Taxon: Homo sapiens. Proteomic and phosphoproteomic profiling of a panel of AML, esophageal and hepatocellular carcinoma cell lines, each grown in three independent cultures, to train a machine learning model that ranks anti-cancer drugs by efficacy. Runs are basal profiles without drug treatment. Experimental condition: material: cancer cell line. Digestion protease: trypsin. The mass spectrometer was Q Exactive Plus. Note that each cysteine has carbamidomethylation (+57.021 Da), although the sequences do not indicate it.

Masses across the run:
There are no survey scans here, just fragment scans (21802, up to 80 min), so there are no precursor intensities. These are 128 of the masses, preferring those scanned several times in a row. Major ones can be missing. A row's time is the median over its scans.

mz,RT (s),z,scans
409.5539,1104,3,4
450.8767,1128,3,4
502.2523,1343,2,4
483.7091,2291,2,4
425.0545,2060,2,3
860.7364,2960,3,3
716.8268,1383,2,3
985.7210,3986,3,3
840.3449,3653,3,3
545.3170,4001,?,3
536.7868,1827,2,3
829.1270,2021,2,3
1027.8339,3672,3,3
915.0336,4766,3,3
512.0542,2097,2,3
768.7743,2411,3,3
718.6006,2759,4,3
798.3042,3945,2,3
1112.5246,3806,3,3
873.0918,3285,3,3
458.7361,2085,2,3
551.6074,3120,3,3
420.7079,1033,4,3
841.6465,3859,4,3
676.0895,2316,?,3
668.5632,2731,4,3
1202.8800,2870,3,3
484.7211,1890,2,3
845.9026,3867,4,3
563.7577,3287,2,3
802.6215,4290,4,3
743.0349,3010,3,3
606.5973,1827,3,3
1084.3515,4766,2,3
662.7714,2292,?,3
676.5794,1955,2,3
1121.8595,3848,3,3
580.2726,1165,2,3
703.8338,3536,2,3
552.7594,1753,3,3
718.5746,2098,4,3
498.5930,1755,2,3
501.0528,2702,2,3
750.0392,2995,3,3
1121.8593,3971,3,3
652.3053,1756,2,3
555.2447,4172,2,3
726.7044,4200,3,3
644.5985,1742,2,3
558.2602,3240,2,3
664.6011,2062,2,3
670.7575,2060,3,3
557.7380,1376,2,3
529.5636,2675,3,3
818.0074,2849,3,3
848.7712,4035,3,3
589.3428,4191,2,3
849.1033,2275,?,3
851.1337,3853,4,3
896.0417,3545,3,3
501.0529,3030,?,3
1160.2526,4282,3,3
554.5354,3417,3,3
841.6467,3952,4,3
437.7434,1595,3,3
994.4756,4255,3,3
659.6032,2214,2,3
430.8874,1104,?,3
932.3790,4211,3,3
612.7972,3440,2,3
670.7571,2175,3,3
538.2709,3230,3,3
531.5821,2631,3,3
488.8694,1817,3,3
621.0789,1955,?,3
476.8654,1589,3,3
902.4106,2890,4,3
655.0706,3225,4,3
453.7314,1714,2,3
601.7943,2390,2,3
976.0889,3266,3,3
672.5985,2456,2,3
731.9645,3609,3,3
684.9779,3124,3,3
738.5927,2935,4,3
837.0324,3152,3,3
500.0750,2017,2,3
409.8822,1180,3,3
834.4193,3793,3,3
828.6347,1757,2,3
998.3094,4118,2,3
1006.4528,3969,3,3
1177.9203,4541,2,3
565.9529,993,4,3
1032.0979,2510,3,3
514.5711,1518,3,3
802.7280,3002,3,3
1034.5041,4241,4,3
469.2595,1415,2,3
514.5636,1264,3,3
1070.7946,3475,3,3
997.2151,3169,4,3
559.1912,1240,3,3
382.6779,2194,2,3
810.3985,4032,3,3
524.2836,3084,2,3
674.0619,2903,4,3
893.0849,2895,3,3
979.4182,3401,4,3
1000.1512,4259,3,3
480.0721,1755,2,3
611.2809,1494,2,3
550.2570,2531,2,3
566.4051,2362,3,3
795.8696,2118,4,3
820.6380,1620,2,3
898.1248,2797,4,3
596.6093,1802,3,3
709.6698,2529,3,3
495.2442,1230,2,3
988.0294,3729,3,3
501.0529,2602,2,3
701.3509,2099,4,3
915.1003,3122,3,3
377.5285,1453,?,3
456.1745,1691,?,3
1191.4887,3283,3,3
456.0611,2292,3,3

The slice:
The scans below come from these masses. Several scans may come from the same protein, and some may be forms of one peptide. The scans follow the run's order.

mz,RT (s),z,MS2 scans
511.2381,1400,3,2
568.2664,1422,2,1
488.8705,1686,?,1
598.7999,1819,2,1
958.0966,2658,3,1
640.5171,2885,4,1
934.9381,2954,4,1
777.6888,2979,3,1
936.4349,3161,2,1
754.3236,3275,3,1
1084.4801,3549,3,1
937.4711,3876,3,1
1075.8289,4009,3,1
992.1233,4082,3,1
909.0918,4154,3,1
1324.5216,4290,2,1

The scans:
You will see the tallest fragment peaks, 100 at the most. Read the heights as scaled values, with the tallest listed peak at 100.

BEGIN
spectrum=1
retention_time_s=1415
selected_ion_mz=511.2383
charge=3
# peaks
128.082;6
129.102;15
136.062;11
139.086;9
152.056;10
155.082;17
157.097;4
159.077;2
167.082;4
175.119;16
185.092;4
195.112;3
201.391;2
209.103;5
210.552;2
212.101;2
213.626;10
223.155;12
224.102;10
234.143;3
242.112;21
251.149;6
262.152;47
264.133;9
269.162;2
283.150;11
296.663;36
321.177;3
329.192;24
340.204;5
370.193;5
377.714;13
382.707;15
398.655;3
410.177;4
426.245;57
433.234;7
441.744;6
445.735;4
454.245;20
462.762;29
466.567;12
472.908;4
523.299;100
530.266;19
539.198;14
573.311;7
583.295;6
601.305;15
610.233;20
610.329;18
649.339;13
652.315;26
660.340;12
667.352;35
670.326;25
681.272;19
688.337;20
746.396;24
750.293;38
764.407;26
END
Putative peptide: RGS(+79.97)SAAASPGSPPPGR, more likely than not, 70% or RGSS(+79.97)AAASPGSPPPGR, less likely, 25%
Too few site-determining ions to place the modification firmly.
From: Serine/threonine-protein kinase 32C (STK32C, Q86UX6)
Peaks accounted for (first sequence):
155.082	int. PG
157.097	int. SP-CO
159.077	int. SA
167.082	int. SP-H2O
175.119	y1
185.092	int. SP
195.112	int. PP
213.626	y4(2+)
224.102	int. SPG-H2O
242.112	int. SPG
262.152	y5(2+)
283.150	b3-H3PO4
296.663	y6-H2O(2+)
329.192	y3
382.707	y8(2+)
426.245	y4
523.299	y5
539.198	b5
583.295	b7-H3PO4
610.233	b6
610.329	y6
649.339	y7-H2O
667.352	y7
670.326	b8-H3PO4
681.272	b7
746.396	y8-H2O
750.293	b8-H2O
764.407	y8

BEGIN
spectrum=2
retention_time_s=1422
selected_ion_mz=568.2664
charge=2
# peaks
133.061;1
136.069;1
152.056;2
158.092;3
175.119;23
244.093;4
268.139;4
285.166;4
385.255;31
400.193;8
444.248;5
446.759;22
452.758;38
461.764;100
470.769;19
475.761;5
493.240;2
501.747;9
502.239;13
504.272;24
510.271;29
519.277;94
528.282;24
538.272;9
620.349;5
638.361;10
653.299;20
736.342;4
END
Putative peptide: DQRPSS(+79.97)PIR, highly likely, 85% or DQRPS(+79.97)SPIR, less likely, 10%
Too few site-determining ions to place the modification firmly.
From: Zinc finger CCCH domain-containing protein 13 (ZC3H13, Q5T200)
Peaks accounted for (first sequence):
158.092	y1-NH3
175.119	y1
244.093	b2
285.166	int. QR
385.255	y3
400.193	b3
461.764	y8-H3PO4(2+)
501.747	y8-H2O(2+)
502.239	y8-NH3(2+)
519.277	parent-H3PO4(2+)
638.361	y6-H3PO4
653.299	b6-H3PO4
736.342	y6

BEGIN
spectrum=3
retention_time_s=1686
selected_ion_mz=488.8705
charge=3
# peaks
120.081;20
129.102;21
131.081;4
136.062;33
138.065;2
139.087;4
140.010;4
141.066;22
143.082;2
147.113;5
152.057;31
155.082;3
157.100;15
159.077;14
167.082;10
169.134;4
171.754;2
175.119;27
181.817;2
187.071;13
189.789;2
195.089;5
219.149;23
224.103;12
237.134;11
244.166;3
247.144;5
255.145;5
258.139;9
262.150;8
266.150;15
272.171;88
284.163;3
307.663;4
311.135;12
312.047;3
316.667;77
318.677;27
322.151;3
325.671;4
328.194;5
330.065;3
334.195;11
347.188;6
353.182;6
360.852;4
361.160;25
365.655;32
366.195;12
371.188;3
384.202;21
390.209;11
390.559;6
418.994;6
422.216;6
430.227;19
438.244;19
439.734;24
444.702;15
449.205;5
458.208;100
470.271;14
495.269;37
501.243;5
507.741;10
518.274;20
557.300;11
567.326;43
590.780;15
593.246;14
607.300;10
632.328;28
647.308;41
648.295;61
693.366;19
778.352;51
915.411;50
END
Putative peptide: ADS(+79.97)PVHMEQQSR, almost certain, 99%
From: Mediator of RNA polymerase II transcription subunit 26 (MED26, O95402)
Peaks accounted for:
159.077	a2
175.119	y1
187.071	b2
262.150	y2
390.209	y3
449.205	y7-H2O(2+)
458.208	y7(2+)
501.243	y4-NH3
507.741	y8(2+)
590.780	y10-H3PO4(2+)
647.308	y5
648.295	y11-H3PO4(2+)
778.352	y6
915.411	y7

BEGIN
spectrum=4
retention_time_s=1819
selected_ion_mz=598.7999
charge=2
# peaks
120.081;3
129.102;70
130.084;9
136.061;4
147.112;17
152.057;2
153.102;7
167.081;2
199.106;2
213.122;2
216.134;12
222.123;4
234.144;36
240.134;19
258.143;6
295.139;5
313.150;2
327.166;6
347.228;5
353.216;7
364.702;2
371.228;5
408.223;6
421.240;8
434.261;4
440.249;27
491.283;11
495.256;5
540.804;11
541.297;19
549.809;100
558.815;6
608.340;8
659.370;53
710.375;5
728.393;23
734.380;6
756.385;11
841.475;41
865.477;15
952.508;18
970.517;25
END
Putative peptide: KELS(+79.97)PAGSISK, almost certain, 99%
From: Poly(A)-specific ribonuclease PARN (PARN, O95453)
Peaks accounted for:
129.102	y1-H2O
130.084	y1-NH3
147.112	y1
216.134	y2-H2O
234.144	y2
240.134	b2-H2O
258.143	b2
313.150	int. PAGS
347.228	y3
353.216	b3-H2O
364.702	y8-H3PO4(2+)
371.228	b3
421.240	y9-H3PO4(2+)
434.261	y4
440.249	b4-H3PO4
491.283	y5
549.809	parent-H3PO4(2+)
608.340	b6-H3PO4
659.370	y7
728.393	y8-H3PO4
841.475	y9-H3PO4
865.477	b9-H3PO4
952.508	b10-H3PO4
970.517	y10-H3PO4

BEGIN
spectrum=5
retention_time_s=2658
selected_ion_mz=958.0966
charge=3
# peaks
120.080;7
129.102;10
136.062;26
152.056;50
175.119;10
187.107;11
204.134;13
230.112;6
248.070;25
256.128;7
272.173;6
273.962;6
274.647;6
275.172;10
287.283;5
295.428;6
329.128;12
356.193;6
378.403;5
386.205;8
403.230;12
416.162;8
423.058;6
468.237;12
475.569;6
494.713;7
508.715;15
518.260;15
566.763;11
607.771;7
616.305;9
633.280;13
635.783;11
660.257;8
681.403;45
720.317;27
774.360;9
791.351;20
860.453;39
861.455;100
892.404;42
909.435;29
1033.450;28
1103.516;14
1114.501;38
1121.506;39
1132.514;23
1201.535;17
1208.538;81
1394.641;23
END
Putative peptide: ERS(+79.97)PQQNIVSCVSVSTQTASDDQAGK, almost certain, 99%
From: Histone-lysine N-methyltransferase 2C (KMT2C, Q8NEZ4)
Peaks accounted for:
129.102	y1-H2O
187.107	y2-NH3
204.134	y2
230.112	int. TQ
248.070	int. SC
275.172	y3
356.193	int. QNI
386.205	y4-NH3
403.230	y4
468.237	b8-H3PO4(2+)
508.715	b8-NH3(2+)
518.260	y5
566.763	b9(2+)
633.280	y6
660.257	b5-H2O
720.317	y7
791.351	y8
892.404	y9
1033.450	b8
1114.501	b9-H2O
1121.506	y11
1132.514	b9
1201.535	b10-H2O
1208.538	y12
1394.641	y14

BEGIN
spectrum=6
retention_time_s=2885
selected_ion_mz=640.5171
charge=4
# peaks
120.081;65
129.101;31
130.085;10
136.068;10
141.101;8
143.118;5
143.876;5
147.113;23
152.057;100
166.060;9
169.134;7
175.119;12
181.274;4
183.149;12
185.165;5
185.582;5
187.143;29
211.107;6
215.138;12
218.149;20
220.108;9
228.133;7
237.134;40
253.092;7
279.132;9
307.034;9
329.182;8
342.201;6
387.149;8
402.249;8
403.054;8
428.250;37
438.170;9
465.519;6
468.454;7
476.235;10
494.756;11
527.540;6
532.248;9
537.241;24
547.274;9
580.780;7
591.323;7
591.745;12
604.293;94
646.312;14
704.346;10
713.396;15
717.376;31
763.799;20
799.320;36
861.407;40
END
Putative peptide: VHNDAQS(+79.97)FDYDHDAFLGAEEAK, highly likely, 85%
From: Calumenin (CALU, O43852)
Peaks accounted for:
120.081	imm. F
129.101	y1-H2O
130.085	y1-NH3
147.113	y1
218.149	y2
237.134	b2
253.092	int. DH
329.182	y3-H2O
387.149	int. GAEE
438.170	int. HNDA
476.235	y4
537.241	b5
547.274	y5
604.293	y6
717.376	y7
763.799	b13-H3PO4(2+)
799.320	b14-H3PO4(2+)

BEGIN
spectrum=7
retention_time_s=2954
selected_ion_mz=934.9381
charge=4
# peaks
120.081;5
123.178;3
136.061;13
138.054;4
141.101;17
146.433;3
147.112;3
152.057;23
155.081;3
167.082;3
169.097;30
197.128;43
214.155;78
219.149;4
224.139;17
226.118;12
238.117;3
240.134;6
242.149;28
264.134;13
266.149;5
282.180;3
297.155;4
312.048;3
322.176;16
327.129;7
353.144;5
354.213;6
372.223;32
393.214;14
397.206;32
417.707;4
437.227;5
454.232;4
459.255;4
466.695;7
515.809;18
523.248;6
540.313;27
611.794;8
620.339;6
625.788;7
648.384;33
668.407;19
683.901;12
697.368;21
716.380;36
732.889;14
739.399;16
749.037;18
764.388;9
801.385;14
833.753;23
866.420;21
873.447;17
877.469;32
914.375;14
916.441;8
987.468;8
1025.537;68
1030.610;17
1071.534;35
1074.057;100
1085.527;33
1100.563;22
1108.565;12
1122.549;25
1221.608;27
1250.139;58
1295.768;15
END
Putative peptide: QLPALDGSLM(+15.99)GPES(+79.97)PPAQEEEAPVS(+79.97)PHKKPAPQK, more likely than not, 70% or QLPALDGS(+79.97)LM(+15.99)GPESPPAQEEEAPVS(+79.97)PHKKPAPQK, less likely, 15%
Too few site-determining ions to place the modification firmly.
From: Protein KRI1 homolog (KRI1, Q8N9T8)
Peaks accounted for (first sequence):
141.101	int. PA-CO
147.112	y1
155.081	int. GP
169.097	int. PA
197.128	int. PV
214.155	a2
224.139	b2-H2O
226.118	int. PQ
242.149	b2
266.149	int. PPA
282.180	int. LPA
297.155	int. PAQ
322.176	b3-NH3
354.213	y3-H2O
372.223	y3
393.214	b4-NH3
397.206	int. PALD
454.232	int. PALDG
515.809	y9(2+)
523.248	int. PPAQE
540.313	y5
620.339	b6-H2O
648.384	y12-H3PO4(2+)
668.407	y6
683.901	y13-H3PO4(2+)
697.368	y12(2+)
732.889	y13(2+)
749.037	y20(3+)
764.388	b8-H2O
877.469	b9-H2O
1025.537	y19-H3PO4(2+)
1030.610	y9
1074.057	y20-H3PO4(2+)

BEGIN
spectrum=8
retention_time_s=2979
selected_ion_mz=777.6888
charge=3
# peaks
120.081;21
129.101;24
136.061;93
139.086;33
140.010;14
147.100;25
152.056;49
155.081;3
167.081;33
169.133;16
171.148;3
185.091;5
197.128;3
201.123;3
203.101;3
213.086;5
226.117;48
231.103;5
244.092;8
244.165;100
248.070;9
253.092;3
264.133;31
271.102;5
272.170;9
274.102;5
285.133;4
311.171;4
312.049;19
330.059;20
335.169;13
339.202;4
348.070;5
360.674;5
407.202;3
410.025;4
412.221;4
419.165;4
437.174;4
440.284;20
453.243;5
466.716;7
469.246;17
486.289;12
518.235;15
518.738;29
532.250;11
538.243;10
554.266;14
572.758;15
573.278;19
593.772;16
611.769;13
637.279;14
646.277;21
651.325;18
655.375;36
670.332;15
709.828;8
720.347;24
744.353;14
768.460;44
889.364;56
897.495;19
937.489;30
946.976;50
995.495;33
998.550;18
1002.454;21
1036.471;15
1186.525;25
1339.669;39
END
Putative peptide: SSS(+79.97)PPATHFPDETEITNPVPK, about even, 50% or S(+79.97)SSPPATHFPDETEITNPVPK, less likely, 30% or SS(+79.97)SPPATHFPDETEITNPVPK, less likely, 15%
Too few site-determining ions to place the modification firmly.
From: DNA topoisomerase 2-alpha (TOP2A, P11388)
Peaks accounted for (first sequence):
120.081	imm. F
129.101	y1-H2O
244.092	b3-H3PO4
244.165	y2
311.171	int. NPV
407.202	int. PATH
412.221	int. TNPV
440.284	y4
651.325	int. PPATHF
655.375	y6
670.332	y12(2+)
768.460	y7
889.364	b16(2+)
897.495	y8
946.976	y17(2+)
995.495	y18(2+)
998.550	y9
1339.669	y12

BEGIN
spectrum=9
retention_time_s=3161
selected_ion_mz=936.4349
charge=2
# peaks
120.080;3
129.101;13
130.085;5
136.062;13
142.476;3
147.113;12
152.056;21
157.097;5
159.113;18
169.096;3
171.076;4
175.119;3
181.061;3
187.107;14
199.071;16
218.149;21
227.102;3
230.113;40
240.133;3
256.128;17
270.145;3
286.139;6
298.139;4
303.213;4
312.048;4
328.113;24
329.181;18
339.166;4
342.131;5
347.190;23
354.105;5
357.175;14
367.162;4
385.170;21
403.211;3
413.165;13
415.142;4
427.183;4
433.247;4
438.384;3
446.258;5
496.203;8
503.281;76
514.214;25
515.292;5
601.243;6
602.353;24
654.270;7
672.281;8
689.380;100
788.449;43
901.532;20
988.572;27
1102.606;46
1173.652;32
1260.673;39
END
Putative peptide: SVS(+79.97)EESANSLVSVGVEAK, highly likely, 95%
From: Histone-lysine N-methyltransferase 2C (KMT2C, Q8NEZ4)
Peaks accounted for:
129.101	y1-H2O
130.085	y1-NH3
147.113	y1
157.097	int. VG
159.113	a2
169.096	b2-H2O
187.107	b2
218.149	y2
256.128	b3-H3PO4
286.139	int. GVE
329.181	y3-H2O
347.190	y3
354.105	b3
357.175	int. GVEA
385.170	b4-H3PO4
446.258	y4
503.281	y5
514.214	b5-H3PO4
601.243	b6-H3PO4
602.353	y6
672.281	b7-H3PO4
689.380	y7
788.449	y8
901.532	y9
988.572	y10
1102.606	y11
1173.652	y12
1260.673	y13

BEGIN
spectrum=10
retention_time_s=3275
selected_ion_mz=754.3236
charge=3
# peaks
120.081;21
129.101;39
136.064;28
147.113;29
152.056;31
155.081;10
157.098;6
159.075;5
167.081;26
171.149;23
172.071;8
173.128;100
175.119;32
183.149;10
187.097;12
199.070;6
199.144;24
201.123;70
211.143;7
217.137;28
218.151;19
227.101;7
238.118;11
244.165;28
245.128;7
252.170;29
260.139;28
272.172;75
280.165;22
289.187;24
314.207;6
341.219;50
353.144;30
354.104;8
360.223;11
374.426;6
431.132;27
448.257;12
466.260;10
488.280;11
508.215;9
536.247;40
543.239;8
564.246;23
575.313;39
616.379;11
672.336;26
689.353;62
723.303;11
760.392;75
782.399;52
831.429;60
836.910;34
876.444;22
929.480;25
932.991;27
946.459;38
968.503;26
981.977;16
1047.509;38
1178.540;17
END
Putative peptide: VSS(+79.97)PLPS(+79.97)PSAMTDAANSQAAAK, about even, 60% or VS(+79.97)SPLPS(+79.97)PSAMTDAANSQAAAK, less likely, 15% or VSS(+79.97)PLPSPS(+79.97)AMTDAANSQAAAK, less likely, 15%
Too few site-determining ions to place the modification firmly.
From: Transcriptional repressor p66-beta (GATAD2B, Q8WXI9)
Peaks accounted for (first sequence):
129.101	y1-H2O
147.113	y1
201.123	y2-NH3
218.151	y2
289.187	y3
354.104	b3
360.223	y4
466.260	b5-H3PO4
488.280	y5
536.247	a5
564.246	b5
575.313	y6
672.336	y7-NH3
689.353	y7
760.392	y8
831.429	y9
946.459	y10
1047.509	y11
1178.540	y12

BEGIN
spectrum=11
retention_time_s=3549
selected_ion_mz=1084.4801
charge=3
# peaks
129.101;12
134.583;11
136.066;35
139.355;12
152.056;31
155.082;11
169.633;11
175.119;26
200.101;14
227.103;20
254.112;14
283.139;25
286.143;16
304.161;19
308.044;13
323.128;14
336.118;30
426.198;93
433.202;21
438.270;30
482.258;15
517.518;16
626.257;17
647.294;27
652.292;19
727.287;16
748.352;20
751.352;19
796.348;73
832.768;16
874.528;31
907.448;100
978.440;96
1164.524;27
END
Putative peptide: PGAAEPEVGVPSSLSPSS(+79.97)PSSSWTETDVEER, less likely, 25% or PGAAEPEVGVPSSLS(+79.97)PSSPSSSWTETDVEER, less likely, 25% or PGAAEPEVGVPSSLSPSSPS(+79.97)SSWTETDVEER, less likely, 10% or PGAAEPEVGVPSSLSPSSPSS(+79.97)SWTETDVEER, less likely, 10%
Too few site-determining ions to place the modification firmly.
From: 2',5'-phosphodiesterase 12 (PDE12, Q6L8Q7), if the peptide is right
Peaks accounted for (first sequence):
155.082	b2
175.119	y1
200.101	int. GAA
227.103	int. EP
304.161	y2
426.198	b5
433.202	y3
482.258	int. PEVGV
647.294	y5
652.292	b7
748.352	y6
751.352	b8
796.348	y14-H3PO4(2+)
907.448	b10
978.440	y8
1164.524	y9

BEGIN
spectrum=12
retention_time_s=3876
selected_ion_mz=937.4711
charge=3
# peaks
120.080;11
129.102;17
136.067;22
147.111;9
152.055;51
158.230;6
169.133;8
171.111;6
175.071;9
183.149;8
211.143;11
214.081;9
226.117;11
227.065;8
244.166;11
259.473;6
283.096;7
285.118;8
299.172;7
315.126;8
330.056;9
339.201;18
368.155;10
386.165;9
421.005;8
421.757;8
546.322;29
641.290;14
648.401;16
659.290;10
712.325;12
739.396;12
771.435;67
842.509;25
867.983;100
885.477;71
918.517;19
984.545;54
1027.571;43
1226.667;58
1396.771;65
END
Putative peptide: SSGTAS(+79.97)SVAFTPLQGLEIVNPQAAEKK, about even, 40% or SSGTASS(+79.97)VAFTPLQGLEIVNPQAAEKK, less likely, 25% or SSGT(+79.97)ASSVAFTPLQGLEIVNPQAAEKK, less likely, 10% or S(+79.97)SGTASSVAFTPLQGLEIVNPQAAEKK, less likely, 5%
Too few site-determining ions to place the modification firmly.
From: U4/U6 small nuclear ribonucleoprotein Prp31 (PRPF31, Q8WWY3)
Peaks accounted for (first sequence):
120.080	imm. F
129.102	y1-H2O
147.111	y1
171.111	int. VA
175.071	b2
183.149	int. PL-CO
211.143	int. PL
214.081	b3-H2O
226.117	int. PQ
299.172	int. LQG
315.126	b4-H2O
339.201	int. PLQ
386.165	b5-H2O
546.322	y5
659.290	b8-H3PO4
771.435	y7
867.983	y16(2+)
885.477	y8
918.517	y17(2+)
984.545	y9
1027.571	y19(2+)
1226.667	y11
1396.771	y13

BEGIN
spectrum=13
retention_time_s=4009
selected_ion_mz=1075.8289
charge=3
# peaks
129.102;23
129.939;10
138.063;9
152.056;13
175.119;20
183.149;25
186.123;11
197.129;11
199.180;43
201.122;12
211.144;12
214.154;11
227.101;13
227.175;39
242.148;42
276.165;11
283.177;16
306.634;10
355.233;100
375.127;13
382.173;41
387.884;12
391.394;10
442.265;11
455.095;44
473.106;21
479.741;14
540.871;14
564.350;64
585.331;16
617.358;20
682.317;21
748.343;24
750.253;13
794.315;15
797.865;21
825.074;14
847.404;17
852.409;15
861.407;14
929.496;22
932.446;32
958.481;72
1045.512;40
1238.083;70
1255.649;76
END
Putative peptide: LLQIS(+79.97)PSSGTTVTS(+79.97)VVGFSCDGMRPEAIR, less likely, 35% or LLQIS(+79.97)PSSGTTVT(+79.97)SVVGFSCDGMRPEAIR, less likely, 20% or LLQISPS(+79.97)SGTTVTS(+79.97)VVGFSCDGMRPEAIR, less likely, 5%
Too few site-determining ions to place the modification firmly.
From: Mitogen-activated protein kinase kinase kinase kinase 4 (MAP4K4, O95819), if the peptide is right
Peaks accounted for (first sequence):
175.119	y1
199.180	a2
227.175	b2
355.233	b3
585.331	y5
748.343	y13(2+)
797.865	y14(2+)
847.404	y15(2+)
929.496	y8
932.446	y17-H3PO4(2+)

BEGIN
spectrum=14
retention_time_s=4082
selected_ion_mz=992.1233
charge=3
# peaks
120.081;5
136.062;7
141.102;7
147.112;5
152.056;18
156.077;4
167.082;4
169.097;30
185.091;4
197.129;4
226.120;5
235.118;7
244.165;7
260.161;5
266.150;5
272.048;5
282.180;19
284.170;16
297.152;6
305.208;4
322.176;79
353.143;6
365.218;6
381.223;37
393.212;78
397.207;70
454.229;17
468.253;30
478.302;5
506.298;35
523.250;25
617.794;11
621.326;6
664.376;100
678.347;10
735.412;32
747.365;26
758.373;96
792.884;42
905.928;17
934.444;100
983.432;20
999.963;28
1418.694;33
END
Putative peptide: (-17.03)-QLPALDGSLMGPES(+79.97)PPAQEEEAPVSPHK, almost certain, 99%
From: Protein KRI1 homolog (KRI1, Q8N9T8)
Peaks accounted for:
141.102	int. PA-CO
147.112	y1
167.082	int. SP-H2O
169.097	int. PA
185.091	int. SP
197.129	a2
226.120	y4-NH3(2+)
235.118	int. PH
266.150	int. PPA
282.180	int. LPA
284.170	y2
297.152	int. PAQ
322.176	b3
365.218	a4
381.223	y3
393.212	b4
397.207	int. PALD
454.229	int. PALDG
468.253	y4
478.302	a5
506.298	b5
523.250	int. PPAQE
621.326	b6
664.376	y6
678.347	b7
735.412	y7
747.365	b8-H2O
758.373	y14(2+)
792.884	y15-H3PO4(2+)
905.928	y17-H3PO4(2+)
934.444	y18-H3PO4(2+)
983.432	y18(2+)
999.963	y19-H3PO4(2+)
1418.694	y13

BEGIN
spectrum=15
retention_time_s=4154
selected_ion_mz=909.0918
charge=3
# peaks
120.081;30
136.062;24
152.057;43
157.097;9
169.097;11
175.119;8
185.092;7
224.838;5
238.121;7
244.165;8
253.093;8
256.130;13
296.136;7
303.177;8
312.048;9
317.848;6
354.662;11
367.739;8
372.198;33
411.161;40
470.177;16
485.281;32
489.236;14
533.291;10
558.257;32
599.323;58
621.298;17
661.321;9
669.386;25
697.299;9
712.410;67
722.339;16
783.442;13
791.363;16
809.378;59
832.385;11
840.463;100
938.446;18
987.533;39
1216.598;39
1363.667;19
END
Putative peptide: none found

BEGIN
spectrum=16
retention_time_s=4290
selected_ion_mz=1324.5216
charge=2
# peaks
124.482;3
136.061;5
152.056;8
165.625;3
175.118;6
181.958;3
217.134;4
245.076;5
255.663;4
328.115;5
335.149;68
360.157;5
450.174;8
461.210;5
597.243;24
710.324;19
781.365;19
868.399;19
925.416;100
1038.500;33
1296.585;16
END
Putative peptide: LMDETTSES(+79.97)DYEEIGSALFDCR, about even, 40% or LMDETTS(+79.97)ESDYEEIGSALFDCR, less likely, 30% or LMDET(+79.97)TSESDYEEIGSALFDCR, less likely, 10% or LMDETT(+79.97)SESDYEEIGSALFDCR, less likely, 10%
Too few site-determining ions to place the modification firmly.
From: PHD finger protein 11 (PHF11, Q9UIL8)
Peaks accounted for (first sequence):
175.118	y1
217.134	a2
245.076	int. DE
335.149	y2
360.157	b3
450.174	y3
597.243	y4
710.324	y5
781.365	y6
868.399	y7
925.416	y8
1038.500	y9
1296.585	y11

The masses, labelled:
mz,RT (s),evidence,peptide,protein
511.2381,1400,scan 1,RGS(+79.97)SAAASPGSPPPGR (site uncertain),STK32C
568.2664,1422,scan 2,DQRPSS(+79.97)PIR (site uncertain),ZC3H13
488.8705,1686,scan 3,ADS(+79.97)PVHMEQQSR,MED26
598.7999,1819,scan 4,KELS(+79.97)PAGSISK,PARN
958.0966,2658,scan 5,ERS(+79.97)PQQNIVSCVSVSTQTASDDQAGK,KMT2C
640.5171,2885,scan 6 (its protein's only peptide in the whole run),VHNDAQS(+79.97)FDYDHDAFLGAEEAK,CALU (rests on one peptide)
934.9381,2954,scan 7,QLPALDGSLM(+15.99)GPES(+79.97)PPAQEEEAPVS(+79.97)PHKKPAPQK (site uncertain),KRI1
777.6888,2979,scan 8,SSS(+79.97)PPATHFPDETEITNPVPK (site uncertain),TOP2A
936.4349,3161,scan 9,SVS(+79.97)EESANSLVSVGVEAK,KMT2C
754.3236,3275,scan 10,VSS(+79.97)PLPS(+79.97)PSAMTDAANSQAAAK (site uncertain),GATAD2B
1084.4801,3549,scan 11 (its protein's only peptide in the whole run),PGAAEPEVGVPSSLSPSS(+79.97)PSSSWTETDVEER (only a guess),"PDE12, if the peptide is right (rests on one peptide)"
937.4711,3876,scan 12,SSGTAS(+79.97)SVAFTPLQGLEIVNPQAAEKK (site uncertain),PRPF31
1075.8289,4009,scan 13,LLQIS(+79.97)PSSGTTVTS(+79.97)VVGFSCDGMRPEAIR (only a guess),"MAP4K4, if the peptide is right"
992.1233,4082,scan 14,(-17.03)-QLPALDGSLMGPES(+79.97)PPAQEEEAPVSPHK,KRI1
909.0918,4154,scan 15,unknown,-
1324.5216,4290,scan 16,LMDETTSES(+79.97)DYEEIGSALFDCR (site uncertain),PHF11

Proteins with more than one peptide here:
- Scans 5 and 9: 2 peptides of Histone-lysine N-methyltransferase 2C (KMT2C, Q8NEZ4). These scans cover residues 111-128 and 198-223 of its 4911 residues.
- Scans 7 and 14: 2 peptides of Protein KRI1 homolog (KRI1, Q8N9T8). These scans cover residues 615-648 of its 703 residues.